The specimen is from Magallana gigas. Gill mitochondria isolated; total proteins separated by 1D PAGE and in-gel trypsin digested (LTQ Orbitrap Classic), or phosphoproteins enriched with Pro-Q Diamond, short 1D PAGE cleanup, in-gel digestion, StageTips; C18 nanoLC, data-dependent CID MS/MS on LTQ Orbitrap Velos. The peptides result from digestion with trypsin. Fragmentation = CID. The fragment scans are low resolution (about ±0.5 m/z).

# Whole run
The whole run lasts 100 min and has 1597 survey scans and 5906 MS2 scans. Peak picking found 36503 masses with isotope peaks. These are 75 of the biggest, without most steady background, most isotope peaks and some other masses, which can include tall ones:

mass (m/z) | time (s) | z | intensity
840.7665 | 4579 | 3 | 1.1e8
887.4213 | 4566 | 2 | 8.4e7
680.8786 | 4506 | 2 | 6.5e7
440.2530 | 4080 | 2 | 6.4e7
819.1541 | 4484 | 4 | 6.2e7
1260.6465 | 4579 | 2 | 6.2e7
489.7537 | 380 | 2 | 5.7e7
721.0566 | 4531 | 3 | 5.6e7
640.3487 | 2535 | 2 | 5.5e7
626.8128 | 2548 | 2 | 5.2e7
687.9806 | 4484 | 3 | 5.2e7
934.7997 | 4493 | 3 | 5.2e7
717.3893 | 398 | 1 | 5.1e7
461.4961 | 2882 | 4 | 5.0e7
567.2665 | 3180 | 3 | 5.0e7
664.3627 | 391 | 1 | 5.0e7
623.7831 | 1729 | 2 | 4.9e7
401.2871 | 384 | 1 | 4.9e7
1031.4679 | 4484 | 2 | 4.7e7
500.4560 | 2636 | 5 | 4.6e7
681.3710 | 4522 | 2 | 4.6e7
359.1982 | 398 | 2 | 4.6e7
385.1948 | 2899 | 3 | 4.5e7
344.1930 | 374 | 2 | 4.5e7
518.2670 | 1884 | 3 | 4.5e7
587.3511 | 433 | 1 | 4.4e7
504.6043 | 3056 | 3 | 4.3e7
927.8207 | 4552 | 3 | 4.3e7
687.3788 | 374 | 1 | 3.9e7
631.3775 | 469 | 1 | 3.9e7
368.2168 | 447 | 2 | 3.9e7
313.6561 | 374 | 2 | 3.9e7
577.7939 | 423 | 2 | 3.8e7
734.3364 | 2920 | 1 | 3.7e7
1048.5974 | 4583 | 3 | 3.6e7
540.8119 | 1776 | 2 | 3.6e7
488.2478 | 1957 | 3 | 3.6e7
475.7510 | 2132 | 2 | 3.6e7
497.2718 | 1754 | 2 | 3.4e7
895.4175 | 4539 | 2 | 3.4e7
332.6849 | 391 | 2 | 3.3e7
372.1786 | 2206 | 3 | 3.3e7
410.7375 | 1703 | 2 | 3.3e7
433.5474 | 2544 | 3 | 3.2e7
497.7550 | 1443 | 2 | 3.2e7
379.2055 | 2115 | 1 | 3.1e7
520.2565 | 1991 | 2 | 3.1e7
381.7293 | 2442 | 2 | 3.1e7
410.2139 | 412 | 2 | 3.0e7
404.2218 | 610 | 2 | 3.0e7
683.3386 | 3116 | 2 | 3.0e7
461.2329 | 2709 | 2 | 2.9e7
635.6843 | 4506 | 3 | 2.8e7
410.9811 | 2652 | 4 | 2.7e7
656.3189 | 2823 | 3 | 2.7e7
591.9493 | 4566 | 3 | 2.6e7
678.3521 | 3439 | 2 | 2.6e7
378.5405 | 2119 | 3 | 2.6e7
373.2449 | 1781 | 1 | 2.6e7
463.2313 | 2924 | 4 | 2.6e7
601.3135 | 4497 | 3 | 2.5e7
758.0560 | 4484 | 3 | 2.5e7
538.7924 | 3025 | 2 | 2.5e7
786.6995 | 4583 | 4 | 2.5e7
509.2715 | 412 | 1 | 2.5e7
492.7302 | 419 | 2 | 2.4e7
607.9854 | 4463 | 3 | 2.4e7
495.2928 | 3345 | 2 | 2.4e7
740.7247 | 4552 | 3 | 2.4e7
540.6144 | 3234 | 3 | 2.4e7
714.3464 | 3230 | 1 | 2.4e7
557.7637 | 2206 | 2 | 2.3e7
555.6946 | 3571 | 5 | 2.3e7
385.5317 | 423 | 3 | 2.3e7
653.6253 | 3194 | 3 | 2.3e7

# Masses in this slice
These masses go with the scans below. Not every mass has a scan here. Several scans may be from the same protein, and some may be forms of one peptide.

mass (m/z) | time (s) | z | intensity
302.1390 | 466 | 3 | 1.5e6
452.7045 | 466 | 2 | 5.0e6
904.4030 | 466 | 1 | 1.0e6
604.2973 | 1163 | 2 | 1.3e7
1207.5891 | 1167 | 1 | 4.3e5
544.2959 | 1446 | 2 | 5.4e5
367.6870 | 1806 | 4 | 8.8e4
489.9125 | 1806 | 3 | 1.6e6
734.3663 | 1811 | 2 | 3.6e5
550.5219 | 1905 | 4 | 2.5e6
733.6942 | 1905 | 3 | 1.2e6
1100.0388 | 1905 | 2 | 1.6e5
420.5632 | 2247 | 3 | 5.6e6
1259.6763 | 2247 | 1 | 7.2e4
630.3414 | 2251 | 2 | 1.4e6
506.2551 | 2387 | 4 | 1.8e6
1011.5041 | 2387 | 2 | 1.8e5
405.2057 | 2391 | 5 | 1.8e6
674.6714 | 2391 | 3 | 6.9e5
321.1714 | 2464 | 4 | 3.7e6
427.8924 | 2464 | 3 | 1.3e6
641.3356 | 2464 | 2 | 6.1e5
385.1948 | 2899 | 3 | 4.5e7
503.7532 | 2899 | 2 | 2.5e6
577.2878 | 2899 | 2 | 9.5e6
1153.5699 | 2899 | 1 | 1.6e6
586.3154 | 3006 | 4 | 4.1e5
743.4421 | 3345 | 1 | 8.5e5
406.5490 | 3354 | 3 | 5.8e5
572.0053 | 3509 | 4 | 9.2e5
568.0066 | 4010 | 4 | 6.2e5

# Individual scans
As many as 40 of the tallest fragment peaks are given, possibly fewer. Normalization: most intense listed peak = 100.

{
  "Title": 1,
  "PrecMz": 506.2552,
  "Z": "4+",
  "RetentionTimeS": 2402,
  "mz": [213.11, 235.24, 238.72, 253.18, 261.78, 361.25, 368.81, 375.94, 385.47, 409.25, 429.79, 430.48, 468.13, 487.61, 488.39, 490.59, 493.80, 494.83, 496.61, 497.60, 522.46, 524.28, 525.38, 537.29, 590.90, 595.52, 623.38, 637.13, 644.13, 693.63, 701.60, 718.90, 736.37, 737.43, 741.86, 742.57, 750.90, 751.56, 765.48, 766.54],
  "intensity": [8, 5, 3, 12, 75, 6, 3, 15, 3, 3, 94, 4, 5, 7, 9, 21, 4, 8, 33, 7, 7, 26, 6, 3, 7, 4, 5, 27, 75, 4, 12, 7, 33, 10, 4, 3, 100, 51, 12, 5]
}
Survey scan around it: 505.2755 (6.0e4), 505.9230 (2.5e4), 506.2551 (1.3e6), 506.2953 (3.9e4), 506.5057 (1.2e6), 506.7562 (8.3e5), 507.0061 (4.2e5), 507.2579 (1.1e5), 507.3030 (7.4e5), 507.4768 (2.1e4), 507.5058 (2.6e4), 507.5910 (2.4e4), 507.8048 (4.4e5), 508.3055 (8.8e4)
Candidate: RGM[+15.9949]YPDPARPDIDLRPH, 99%
Source protein: NADH dehydrogenase [ubiquinone] 1 alpha subcomplex subunit 4 (A0A8W8ND54, Magallana gigas)
Annotated peaks: 235.24 (y2-H2O), 253.18 (y2), 261.78 (y4++), 361.25 (b3), 368.81 (b6++), 375.94 (y6++), 409.25 (y3), 429.79 (y11+++), 522.46 (y4), 524.28 (b4), 525.38 (b4 13C), 595.52 (y10++), 637.13 (b11++), 644.13 (y11++), 693.63 (b12++), 701.60 (y12++), 736.37 (b6), 737.43 (b6 13C), 750.90 (b13++)

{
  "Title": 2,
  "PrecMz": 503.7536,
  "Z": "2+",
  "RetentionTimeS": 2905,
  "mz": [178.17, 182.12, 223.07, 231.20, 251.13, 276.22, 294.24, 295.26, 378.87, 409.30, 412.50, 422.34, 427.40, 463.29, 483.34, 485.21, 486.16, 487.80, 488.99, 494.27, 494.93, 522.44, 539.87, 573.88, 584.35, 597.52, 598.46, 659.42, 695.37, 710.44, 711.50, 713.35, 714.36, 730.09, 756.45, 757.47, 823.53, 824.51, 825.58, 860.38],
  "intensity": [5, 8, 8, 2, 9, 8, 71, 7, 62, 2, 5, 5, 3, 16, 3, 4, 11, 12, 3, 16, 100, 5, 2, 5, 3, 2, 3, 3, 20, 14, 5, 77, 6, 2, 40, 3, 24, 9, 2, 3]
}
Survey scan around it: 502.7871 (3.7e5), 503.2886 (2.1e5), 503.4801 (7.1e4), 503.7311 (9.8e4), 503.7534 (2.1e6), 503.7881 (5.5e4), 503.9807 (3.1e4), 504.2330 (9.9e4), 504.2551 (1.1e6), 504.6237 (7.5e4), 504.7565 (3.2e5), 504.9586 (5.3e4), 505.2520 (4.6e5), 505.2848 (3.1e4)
Candidate: YSPHIDFK, 99%
Source protein: NADH dehydrogenase [ubiquinone] 1 alpha subcomplex subunit 4 (A0A8W8ND54, Magallana gigas)
Annotated peaks: 223.07 (a2), 251.13 (b2), 276.22 (y2-H2O), 294.24 (y2), 378.87 (y6++), 409.30 (y3), 422.34 (y7++), 485.21 (b4), 494.93 (prec-H2O++), 522.44 (y4), 598.46 (b5), 659.42 (y5), 695.37 (b6-H2O), 713.35 (b6), 714.36 (b6 13C), 756.45 (y6), 757.47 (y6 13C), 860.38 (b7)

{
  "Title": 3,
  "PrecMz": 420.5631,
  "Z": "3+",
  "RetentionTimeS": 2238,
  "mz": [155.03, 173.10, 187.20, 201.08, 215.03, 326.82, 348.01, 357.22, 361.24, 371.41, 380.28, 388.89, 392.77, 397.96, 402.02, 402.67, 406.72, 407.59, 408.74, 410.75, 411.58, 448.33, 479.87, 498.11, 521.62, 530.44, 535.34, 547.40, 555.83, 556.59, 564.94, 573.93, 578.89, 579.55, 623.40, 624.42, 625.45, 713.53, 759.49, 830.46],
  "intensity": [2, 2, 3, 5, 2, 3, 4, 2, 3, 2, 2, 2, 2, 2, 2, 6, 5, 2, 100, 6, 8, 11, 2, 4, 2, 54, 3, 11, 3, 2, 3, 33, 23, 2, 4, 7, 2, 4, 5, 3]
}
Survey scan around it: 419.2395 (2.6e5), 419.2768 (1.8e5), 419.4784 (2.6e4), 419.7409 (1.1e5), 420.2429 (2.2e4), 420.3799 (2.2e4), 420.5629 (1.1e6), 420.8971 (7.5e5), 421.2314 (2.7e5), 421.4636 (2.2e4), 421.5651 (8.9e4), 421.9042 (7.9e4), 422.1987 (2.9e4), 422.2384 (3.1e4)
Candidate: LSTKAPDVSWR, 99%
Source protein: NADH dehydrogenase [ubiquinone] 1 alpha subcomplex subunit 4 (A0A8W8ND54, Magallana gigas)
Annotated peaks: 201.08 (b2), 357.22 (b7++), 361.24 (y2), 448.33 (y3), 479.87 (y8++), 530.44 (y9++), 547.40 (y4), 564.94 (y10-H2O++), 573.93 (y10++), 713.53 (b7), 759.49 (y6), 830.46 (y7)

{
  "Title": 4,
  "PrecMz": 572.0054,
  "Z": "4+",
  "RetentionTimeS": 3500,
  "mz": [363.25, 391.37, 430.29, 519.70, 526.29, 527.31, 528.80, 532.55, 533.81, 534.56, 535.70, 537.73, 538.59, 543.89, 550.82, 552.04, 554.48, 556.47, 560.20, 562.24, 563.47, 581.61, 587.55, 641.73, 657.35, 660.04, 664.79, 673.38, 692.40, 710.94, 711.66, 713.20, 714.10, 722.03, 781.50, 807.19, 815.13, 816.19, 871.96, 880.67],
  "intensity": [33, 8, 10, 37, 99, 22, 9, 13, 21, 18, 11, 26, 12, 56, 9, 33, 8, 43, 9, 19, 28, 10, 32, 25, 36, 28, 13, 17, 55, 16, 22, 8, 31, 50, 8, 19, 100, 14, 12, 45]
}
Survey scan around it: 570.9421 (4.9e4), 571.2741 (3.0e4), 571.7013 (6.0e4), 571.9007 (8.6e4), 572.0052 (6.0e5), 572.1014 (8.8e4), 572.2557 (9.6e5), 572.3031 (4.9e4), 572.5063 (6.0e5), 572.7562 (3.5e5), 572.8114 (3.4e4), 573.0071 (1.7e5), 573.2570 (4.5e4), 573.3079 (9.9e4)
Candidate: M[+15.9949]HLDM[+15.9949]NKLSPENWMYGMR, 95%
Source protein: NADH dehydrogenase [ubiquinone] 1 alpha subcomplex subunit 4 (A0A8W8ND54, Magallana gigas)
Annotated peaks: 363.25 (y3), 526.29 (y4), 527.31 (y4 13C), 543.89 (b13+++ or y8++), 552.04 (b9++), 587.55 (b14+++), 657.35 (y5), 664.79 (b11++), 692.40 (y11++), 722.03 (b12++), 815.13 (b13++), 880.67 (b14++)

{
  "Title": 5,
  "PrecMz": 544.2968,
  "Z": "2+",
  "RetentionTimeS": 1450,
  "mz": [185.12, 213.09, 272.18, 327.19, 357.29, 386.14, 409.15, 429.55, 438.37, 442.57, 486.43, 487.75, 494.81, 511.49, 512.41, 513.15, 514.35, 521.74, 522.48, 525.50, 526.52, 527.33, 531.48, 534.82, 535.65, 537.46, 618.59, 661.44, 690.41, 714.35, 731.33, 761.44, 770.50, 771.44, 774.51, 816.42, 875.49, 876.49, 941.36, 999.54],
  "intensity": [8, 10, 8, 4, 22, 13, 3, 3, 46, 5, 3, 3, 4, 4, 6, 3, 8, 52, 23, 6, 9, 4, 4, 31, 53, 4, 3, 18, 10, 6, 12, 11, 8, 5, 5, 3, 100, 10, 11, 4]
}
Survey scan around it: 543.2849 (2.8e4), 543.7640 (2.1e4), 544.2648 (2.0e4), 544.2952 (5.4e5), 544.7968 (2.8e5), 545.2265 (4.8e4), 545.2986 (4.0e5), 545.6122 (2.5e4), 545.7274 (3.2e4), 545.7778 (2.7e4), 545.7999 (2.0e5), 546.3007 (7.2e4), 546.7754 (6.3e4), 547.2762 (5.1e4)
Candidate: VINAM[+15.9949]GEPIK, 95%
Source protein: Mitochondrial import inner membrane translocase subunit Tim21 (CGI_10003269, K1Q484, Magallana gigas)
Annotated peaks: 185.12 (a2), 213.09 (b2), 272.18 (y5++), 327.19 (b3), 357.29 (y3), 438.37 (y8++), 486.43 (y4), 494.81 (y9++), 535.65 (prec-H2O++), 690.41 (y6), 714.35 (b7-NH3), 731.33 (b7), 761.44 (y7), 875.49 (y8), 876.49 (y8 13C)

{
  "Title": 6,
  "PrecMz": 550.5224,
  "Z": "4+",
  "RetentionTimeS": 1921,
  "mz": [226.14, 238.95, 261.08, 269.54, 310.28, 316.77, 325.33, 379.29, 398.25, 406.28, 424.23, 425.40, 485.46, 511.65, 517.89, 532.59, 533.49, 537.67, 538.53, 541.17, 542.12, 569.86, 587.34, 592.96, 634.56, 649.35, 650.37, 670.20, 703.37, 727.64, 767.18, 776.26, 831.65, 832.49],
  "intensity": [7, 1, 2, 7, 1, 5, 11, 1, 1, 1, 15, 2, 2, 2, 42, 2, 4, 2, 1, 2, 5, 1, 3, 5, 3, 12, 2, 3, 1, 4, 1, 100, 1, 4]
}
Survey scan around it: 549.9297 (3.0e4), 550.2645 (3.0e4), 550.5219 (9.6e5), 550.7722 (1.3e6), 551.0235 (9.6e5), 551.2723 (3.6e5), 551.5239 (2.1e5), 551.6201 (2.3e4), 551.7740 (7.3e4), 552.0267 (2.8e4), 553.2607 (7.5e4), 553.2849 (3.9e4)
Candidate: HTANPQPWEKM[+15.9949]PQTVQYK, 99%
Source protein: NADH dehydrogenase [ubiquinone] 1 alpha subcomplex subunit 4 (A0A8W8ND54, Magallana gigas)
Annotated peaks: 269.54 (y4++), 325.33 (b6++), 424.23 (b4), 425.40 (b4 13C), 517.89 (y12+++), 592.96 (y14+++), 634.56 (y10++), 649.35 (b6), 650.37 (b6 13C), 727.64 (y11++), 776.26 (y12++)

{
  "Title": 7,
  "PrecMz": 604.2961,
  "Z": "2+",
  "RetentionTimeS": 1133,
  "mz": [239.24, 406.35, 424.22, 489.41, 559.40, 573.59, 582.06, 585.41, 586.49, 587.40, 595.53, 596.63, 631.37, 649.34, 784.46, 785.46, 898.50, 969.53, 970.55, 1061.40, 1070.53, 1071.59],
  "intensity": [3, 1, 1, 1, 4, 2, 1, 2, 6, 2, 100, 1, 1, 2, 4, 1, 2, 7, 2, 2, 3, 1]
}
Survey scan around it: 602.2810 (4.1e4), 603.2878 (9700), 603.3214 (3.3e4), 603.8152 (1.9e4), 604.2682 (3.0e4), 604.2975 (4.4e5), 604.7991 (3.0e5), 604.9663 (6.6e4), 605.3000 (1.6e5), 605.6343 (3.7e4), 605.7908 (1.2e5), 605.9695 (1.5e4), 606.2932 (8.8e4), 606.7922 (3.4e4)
Candidate: HTANPQPWEK, 99%
Source protein: NADH dehydrogenase [ubiquinone] 1 alpha subcomplex subunit 4 (A0A8W8ND54, Magallana gigas)
Annotated peaks: 239.24 (b2), 424.22 (b4), 559.40 (y4), 595.53 (prec-H2O++), 631.37 (b6-H2O), 649.34 (b6), 784.46 (y6), 785.46 (y6 13C), 969.53 (y8), 970.55 (y8 13C), 1070.53 (y9), 1071.59 (y9 13C)

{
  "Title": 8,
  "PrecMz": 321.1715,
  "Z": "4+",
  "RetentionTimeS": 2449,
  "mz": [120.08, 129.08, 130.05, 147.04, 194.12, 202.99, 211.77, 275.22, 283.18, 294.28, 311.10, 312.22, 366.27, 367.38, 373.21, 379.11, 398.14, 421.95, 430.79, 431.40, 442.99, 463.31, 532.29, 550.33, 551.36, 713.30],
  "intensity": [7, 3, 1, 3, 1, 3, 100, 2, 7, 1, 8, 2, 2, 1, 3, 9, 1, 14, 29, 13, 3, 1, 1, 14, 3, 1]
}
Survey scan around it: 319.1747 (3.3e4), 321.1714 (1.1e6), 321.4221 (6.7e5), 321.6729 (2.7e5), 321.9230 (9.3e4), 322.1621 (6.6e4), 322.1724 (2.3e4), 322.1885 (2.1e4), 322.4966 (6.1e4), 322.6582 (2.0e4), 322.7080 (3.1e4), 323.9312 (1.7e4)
Candidate: FYSPHIDFKK, 99%
Source protein: NADH dehydrogenase [ubiquinone] 1 alpha subcomplex subunit 4 (A0A8W8ND54, Magallana gigas)
Annotated peaks: 129.08 (y1-H2O), 147.04 (y1), 211.77 (y3++), 283.18 (a2), 311.10 (b2), 379.11 (y9+++ or b9+++), 398.14 (b3), 421.95 (b7-H2O++ or y3), 430.79 (b7++), 442.99 (y7++)

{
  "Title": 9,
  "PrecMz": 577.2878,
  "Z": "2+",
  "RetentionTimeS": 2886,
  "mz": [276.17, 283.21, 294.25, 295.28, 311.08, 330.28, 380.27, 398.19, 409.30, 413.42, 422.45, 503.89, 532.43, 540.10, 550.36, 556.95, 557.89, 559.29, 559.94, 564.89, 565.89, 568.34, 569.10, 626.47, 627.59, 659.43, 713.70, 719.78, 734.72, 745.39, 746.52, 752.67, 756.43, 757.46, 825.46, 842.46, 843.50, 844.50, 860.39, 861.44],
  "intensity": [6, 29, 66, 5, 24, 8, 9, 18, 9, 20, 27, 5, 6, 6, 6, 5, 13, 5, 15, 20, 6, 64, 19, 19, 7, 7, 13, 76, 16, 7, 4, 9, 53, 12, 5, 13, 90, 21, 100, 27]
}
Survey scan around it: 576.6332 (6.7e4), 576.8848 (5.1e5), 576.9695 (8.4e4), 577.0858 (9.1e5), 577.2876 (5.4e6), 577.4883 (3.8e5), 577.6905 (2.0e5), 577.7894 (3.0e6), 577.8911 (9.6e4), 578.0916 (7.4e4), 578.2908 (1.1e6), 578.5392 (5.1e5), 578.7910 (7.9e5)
Relative to scan 2, the neutral mass is about 147.07 Da heavier. The two peak together, so the shorter may have broken off the longer in the ion source. Shared peaks include scan 2's y2, y3, y5, y6 and y7++. Shifted by that mass: that scan's b2 to 398.19 (b3 here), b5 to 745.39 (b6 here), b6 to 860.39 (b7 here).
Candidate: FYSPHIDFK, 99%
Source protein: NADH dehydrogenase [ubiquinone] 1 alpha subcomplex subunit 4 (A0A8W8ND54, Magallana gigas)
Annotated peaks: 276.17 (y2-H2O), 283.21 (a2), 294.25 (y2), 311.08 (b2), 330.28 (y5++), 380.27 (b3-H2O), 398.19 (b3), 409.30 (y3), 413.42 (y7-H2O++), 422.45 (y7++), 503.89 (y8++), 568.34 (prec-H2O++), 659.43 (y5), 745.39 (b6), 746.52 (b6 13C), 756.43 (y6), 757.46 (y6 13C), 825.46 (y7-H2O), 842.46 (b7-H2O), 843.50 (y7), 844.50 (y7 13C), 860.39 (b7), 861.44 (b7 13C)

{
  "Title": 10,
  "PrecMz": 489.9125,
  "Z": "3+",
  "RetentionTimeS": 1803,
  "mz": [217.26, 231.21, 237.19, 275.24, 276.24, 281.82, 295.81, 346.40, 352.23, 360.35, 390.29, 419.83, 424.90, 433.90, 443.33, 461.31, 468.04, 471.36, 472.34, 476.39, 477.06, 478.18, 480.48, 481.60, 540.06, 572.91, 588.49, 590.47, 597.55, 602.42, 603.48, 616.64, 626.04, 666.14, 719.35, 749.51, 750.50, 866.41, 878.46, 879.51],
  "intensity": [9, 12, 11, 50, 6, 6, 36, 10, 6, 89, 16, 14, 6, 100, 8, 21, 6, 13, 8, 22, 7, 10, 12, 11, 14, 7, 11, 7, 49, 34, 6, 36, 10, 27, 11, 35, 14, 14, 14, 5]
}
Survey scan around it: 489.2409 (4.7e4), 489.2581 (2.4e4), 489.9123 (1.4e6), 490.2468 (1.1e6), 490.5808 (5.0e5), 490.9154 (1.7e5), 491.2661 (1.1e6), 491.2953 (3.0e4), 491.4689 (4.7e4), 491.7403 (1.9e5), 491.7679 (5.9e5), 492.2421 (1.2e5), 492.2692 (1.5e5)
Candidate: HVSHEEFIVDGAK, 99%
Source protein: Mitochondrial import inner membrane translocase subunit Tim21 (CGI_10003269, K1Q484, Magallana gigas)
Annotated peaks: 231.21 (b4++), 237.19 (b2), 275.24 (y3), 295.81 (b5++), 360.35 (b6++), 390.29 (y4), 424.90 (b7-H2O++), 433.90 (b7++), 443.33 (b4-H2O), 461.31 (b4), 471.36 (y5-H2O), 540.06 (b9++), 572.91 (y10++), 588.49 (b10-H2O++), 590.47 (b5), 597.55 (b10++), 602.42 (y6), 603.48 (y6 13C), 616.64 (y11++), 626.04 (b11++), 666.14 (y12++), 719.35 (b6), 749.51 (y7), 750.50 (y7 13C), 866.41 (b7), 878.46 (y8), 879.51 (y8 13C)

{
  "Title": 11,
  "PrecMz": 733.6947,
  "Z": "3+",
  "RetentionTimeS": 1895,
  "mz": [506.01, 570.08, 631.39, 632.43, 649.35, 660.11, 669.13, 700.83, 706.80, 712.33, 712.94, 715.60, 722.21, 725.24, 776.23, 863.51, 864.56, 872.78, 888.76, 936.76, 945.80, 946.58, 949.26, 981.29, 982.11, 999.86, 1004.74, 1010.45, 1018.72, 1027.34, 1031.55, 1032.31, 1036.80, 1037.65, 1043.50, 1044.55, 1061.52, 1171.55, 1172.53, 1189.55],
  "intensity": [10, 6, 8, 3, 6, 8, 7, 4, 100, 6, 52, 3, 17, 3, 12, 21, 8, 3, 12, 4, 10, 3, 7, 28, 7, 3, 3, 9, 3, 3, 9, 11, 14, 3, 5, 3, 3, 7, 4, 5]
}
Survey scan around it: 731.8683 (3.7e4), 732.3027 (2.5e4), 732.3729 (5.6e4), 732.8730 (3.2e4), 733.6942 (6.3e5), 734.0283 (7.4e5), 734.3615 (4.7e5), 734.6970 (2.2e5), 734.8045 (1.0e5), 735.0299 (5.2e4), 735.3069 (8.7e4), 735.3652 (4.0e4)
Candidate: HTANPQPWEKM[+15.9949]PQTVQYK, 99%
Source protein: NADH dehydrogenase [ubiquinone] 1 alpha subcomplex subunit 4 (A0A8W8ND54, Magallana gigas)
Annotated peaks: 506.01 (y8++), 570.08 (y9++), 631.39 (b6-H2O), 632.43 (b6-H2O 13C), 649.35 (b6), 660.11 (b11-H2O++), 776.23 (y12++), 863.51 (y7), 864.56 (y7 13C), 888.76 (y14++), 945.80 (y15++ or b16++), 981.29 (y16++), 1010.45 (y8), 1031.55 (y17++), 1043.50 (b9-H2O), 1044.55 (b9-H2O 13C), 1061.52 (b9), 1171.55 (b10-H2O), 1172.53 (b10-H2O 13C), 1189.55 (b10)

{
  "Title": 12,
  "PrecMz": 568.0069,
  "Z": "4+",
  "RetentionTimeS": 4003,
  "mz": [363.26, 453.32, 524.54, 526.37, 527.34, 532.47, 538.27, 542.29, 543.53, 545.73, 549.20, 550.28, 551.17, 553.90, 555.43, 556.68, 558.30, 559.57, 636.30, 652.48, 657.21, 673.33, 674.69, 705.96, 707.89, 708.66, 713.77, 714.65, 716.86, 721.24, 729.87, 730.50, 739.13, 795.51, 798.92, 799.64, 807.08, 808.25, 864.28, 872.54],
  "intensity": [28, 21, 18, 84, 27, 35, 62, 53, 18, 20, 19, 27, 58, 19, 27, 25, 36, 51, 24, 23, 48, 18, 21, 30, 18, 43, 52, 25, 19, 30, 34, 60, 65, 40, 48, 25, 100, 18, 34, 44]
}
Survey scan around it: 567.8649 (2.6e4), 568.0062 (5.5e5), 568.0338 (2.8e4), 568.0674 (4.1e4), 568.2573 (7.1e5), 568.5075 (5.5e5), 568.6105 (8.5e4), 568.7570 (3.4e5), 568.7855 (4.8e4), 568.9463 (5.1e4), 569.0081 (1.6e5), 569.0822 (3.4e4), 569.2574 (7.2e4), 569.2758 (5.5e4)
Candidate: MHLDM[+15.9949]NKLSPENWMYGMR, 40%; or M[+15.9949]HLDMNKLSPENWMYGMR, 35%; or MHLDMNKLSPENWM[+15.9949]YGMR, 10%
Source protein: NADH dehydrogenase [ubiquinone] 1 alpha subcomplex subunit 4 (A0A8W8ND54, Magallana gigas)
Annotated peaks (first sequence): 363.26 (y3), 526.37 (y4), 527.34 (y4 13C), 657.21 (y5 or b11++), 713.77 (b12++ or y17+++), 807.08 (b13++), 872.54 (b14++)

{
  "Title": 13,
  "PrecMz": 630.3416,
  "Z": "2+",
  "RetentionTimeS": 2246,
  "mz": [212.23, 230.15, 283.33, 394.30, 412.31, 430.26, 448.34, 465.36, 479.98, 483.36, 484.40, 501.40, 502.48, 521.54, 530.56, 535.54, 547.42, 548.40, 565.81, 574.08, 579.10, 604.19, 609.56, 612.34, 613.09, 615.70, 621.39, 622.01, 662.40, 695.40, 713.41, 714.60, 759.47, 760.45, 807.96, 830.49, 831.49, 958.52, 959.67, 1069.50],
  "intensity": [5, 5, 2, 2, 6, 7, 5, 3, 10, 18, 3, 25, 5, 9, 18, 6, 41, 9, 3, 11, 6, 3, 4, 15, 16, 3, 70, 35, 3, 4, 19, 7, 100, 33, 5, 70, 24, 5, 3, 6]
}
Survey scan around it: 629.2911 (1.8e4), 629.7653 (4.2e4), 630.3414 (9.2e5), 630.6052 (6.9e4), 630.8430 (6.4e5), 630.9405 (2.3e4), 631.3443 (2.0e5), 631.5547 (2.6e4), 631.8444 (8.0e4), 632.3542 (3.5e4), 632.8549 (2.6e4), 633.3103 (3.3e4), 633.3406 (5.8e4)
The same neutral mass as scan 3, in a different charge state and at about the same time. The peaks in common include that scan's b7, y3, y4, y6, y7, y8++, y9++ and y10++.
Candidate: LSTKAPDVSWR, 99%
Source protein: NADH dehydrogenase [ubiquinone] 1 alpha subcomplex subunit 4 (A0A8W8ND54, Magallana gigas)
Annotated peaks: 412.31 (b4-H2O), 448.34 (y3), 479.98 (y8++), 483.36 (b5-H2O), 501.40 (b5), 502.48 (b5 13C), 521.54 (y9-H2O++), 530.56 (y9++), 547.42 (y4), 548.40 (y4 13C), 574.08 (y10++), 621.39 (prec-H2O++), 662.40 (y5), 695.40 (b7-H2O), 713.41 (b7), 714.60 (b7 13C), 759.47 (y6), 760.45 (y6 13C), 830.49 (y7), 831.49 (y7 13C), 958.52 (y8), 959.67 (y8 13C)

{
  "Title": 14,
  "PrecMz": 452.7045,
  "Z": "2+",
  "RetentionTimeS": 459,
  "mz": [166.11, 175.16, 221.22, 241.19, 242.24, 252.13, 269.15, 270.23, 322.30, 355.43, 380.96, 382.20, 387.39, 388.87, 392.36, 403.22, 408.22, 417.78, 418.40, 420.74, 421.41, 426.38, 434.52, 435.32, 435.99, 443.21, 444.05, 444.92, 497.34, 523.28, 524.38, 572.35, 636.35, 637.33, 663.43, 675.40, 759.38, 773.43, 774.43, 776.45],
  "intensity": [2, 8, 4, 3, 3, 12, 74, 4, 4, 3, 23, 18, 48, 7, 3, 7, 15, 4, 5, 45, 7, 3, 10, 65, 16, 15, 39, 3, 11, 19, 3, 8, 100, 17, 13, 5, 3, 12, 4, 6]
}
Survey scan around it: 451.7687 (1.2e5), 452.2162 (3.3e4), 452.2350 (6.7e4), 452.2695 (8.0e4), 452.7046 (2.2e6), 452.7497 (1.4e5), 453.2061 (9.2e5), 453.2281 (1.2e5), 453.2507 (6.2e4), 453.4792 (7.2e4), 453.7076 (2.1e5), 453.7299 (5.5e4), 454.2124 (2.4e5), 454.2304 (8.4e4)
Candidate: MHLDM[+15.9949]NK, 99%
Source protein: NADH dehydrogenase [ubiquinone] 1 alpha subcomplex subunit 4 (A0A8W8ND54, Magallana gigas)
Annotated peaks: 241.19 (a2), 252.13 (b2-NH3), 269.15 (b2), 382.20 (b3), 387.39 (y6++), 408.22 (y3), 444.05 (prec-H2O++), 497.34 (b4), 523.28 (y4), 524.38 (y4 13C), 636.35 (y5), 637.33 (y5 13C), 773.43 (y6), 774.43 (y6 13C)

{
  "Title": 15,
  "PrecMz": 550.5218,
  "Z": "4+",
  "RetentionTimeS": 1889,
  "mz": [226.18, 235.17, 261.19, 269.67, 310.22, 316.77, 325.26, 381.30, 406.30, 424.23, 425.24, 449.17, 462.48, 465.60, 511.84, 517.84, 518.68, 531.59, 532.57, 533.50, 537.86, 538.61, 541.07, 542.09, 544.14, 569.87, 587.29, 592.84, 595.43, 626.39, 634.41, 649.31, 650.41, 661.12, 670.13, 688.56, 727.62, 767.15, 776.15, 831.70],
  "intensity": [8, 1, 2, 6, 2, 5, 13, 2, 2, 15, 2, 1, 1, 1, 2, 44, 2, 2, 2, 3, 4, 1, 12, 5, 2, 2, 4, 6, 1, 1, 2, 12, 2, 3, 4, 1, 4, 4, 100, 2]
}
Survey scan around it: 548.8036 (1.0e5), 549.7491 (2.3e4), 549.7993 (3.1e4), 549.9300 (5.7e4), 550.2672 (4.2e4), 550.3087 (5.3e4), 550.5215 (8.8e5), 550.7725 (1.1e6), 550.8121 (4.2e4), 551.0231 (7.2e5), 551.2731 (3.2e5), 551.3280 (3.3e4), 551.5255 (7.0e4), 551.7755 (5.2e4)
Same precursor as scan 6. Shared peaks include scan 6's b4, b6, b6++, y11++, y12++, y12+++ and y14+++.
Candidate: HTANPQPWEKM[+15.9949]PQTVQYK, 99%
Source protein: NADH dehydrogenase [ubiquinone] 1 alpha subcomplex subunit 4 (A0A8W8ND54, Magallana gigas)
Annotated peaks: 325.26 (b6++), 424.23 (b4), 425.24 (b4 13C), 517.84 (y12+++), 592.84 (y14+++), 649.31 (b6), 650.41 (b6 13C), 727.62 (y11++), 767.15 (y12-H2O++), 776.15 (y12++)

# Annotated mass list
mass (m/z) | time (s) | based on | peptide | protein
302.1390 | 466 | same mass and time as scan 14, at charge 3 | MHLDM[+15.9949]NK | NADH dehydrogenase [ubiquinone] 1 alpha subcomplex subunit 4 (A0A8W8ND54)
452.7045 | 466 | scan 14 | MHLDM[+15.9949]NK | NADH dehydrogenase [ubiquinone] 1 alpha subcomplex subunit 4 (A0A8W8ND54)
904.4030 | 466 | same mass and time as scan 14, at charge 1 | MHLDM[+15.9949]NK | NADH dehydrogenase [ubiquinone] 1 alpha subcomplex subunit 4 (A0A8W8ND54)
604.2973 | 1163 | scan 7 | HTANPQPWEK | NADH dehydrogenase [ubiquinone] 1 alpha subcomplex subunit 4 (A0A8W8ND54)
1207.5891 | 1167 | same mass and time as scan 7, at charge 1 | HTANPQPWEK | NADH dehydrogenase [ubiquinone] 1 alpha subcomplex subunit 4 (A0A8W8ND54)
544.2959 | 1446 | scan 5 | VINAM[+15.9949]GEPIK | Mitochondrial import inner membrane translocase subunit Tim21 (K1Q484)
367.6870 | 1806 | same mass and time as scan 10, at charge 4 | HVSHEEFIVDGAK | Mitochondrial import inner membrane translocase subunit Tim21 (K1Q484)
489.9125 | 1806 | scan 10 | HVSHEEFIVDGAK | Mitochondrial import inner membrane translocase subunit Tim21 (K1Q484)
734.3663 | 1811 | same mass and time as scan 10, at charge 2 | HVSHEEFIVDGAK | Mitochondrial import inner membrane translocase subunit Tim21 (K1Q484)
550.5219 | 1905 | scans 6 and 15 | HTANPQPWEKM[+15.9949]PQTVQYK | NADH dehydrogenase [ubiquinone] 1 alpha subcomplex subunit 4 (A0A8W8ND54)
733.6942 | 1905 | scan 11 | HTANPQPWEKM[+15.9949]PQTVQYK | NADH dehydrogenase [ubiquinone] 1 alpha subcomplex subunit 4 (A0A8W8ND54)
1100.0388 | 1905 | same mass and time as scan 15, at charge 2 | HTANPQPWEKM[+15.9949]PQTVQYK | NADH dehydrogenase [ubiquinone] 1 alpha subcomplex subunit 4 (A0A8W8ND54)
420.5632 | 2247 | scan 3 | LSTKAPDVSWR | NADH dehydrogenase [ubiquinone] 1 alpha subcomplex subunit 4 (A0A8W8ND54)
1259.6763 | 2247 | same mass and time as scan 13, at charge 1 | LSTKAPDVSWR | NADH dehydrogenase [ubiquinone] 1 alpha subcomplex subunit 4 (A0A8W8ND54)
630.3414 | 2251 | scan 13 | LSTKAPDVSWR | NADH dehydrogenase [ubiquinone] 1 alpha subcomplex subunit 4 (A0A8W8ND54)
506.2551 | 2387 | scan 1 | RGM[+15.9949]YPDPARPDIDLRPH | NADH dehydrogenase [ubiquinone] 1 alpha subcomplex subunit 4 (A0A8W8ND54)
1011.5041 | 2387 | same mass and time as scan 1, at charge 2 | RGM[+15.9949]YPDPARPDIDLRPH | NADH dehydrogenase [ubiquinone] 1 alpha subcomplex subunit 4 (A0A8W8ND54)
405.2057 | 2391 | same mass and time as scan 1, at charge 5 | RGM[+15.9949]YPDPARPDIDLRPH | NADH dehydrogenase [ubiquinone] 1 alpha subcomplex subunit 4 (A0A8W8ND54)
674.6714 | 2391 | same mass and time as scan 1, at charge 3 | RGM[+15.9949]YPDPARPDIDLRPH | NADH dehydrogenase [ubiquinone] 1 alpha subcomplex subunit 4 (A0A8W8ND54)
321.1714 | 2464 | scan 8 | FYSPHIDFKK | NADH dehydrogenase [ubiquinone] 1 alpha subcomplex subunit 4 (A0A8W8ND54)
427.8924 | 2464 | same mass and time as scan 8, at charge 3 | FYSPHIDFKK | NADH dehydrogenase [ubiquinone] 1 alpha subcomplex subunit 4 (A0A8W8ND54)
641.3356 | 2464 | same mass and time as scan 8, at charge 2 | FYSPHIDFKK | NADH dehydrogenase [ubiquinone] 1 alpha subcomplex subunit 4 (A0A8W8ND54)
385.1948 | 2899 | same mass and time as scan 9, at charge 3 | FYSPHIDFK | NADH dehydrogenase [ubiquinone] 1 alpha subcomplex subunit 4 (A0A8W8ND54)
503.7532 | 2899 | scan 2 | YSPHIDFK | NADH dehydrogenase [ubiquinone] 1 alpha subcomplex subunit 4 (A0A8W8ND54)
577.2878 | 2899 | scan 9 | FYSPHIDFK | NADH dehydrogenase [ubiquinone] 1 alpha subcomplex subunit 4 (A0A8W8ND54)
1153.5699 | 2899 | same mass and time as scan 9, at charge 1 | FYSPHIDFK | NADH dehydrogenase [ubiquinone] 1 alpha subcomplex subunit 4 (A0A8W8ND54)
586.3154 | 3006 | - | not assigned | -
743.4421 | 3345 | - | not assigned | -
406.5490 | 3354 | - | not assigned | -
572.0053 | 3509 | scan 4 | M[+15.9949]HLDM[+15.9949]NKLSPENWMYGMR | NADH dehydrogenase [ubiquinone] 1 alpha subcomplex subunit 4 (A0A8W8ND54)
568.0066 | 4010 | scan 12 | MHLDM[+15.9949]NKLSPENWMYGMR (site uncertain) | NADH dehydrogenase [ubiquinone] 1 alpha subcomplex subunit 4 (A0A8W8ND54)

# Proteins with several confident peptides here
- Scans 1, 2, 3, 4, 6, 7, 8, 9, 11, 12, 13, 14 and 15: 9 peptides of NADH dehydrogenase [ubiquinone] 1 alpha subcomplex subunit 4 (A0A8W8ND54, Magallana gigas). These scans cover residues 1-18 and 49-104 of its 104 residues.
- Scans 5 and 10: 2 peptides of Mitochondrial import inner membrane translocase subunit Tim21 (CGI_10003269, K1Q484, Magallana gigas). These scans cover residues 136-145 and 158-170 of its 222 residues.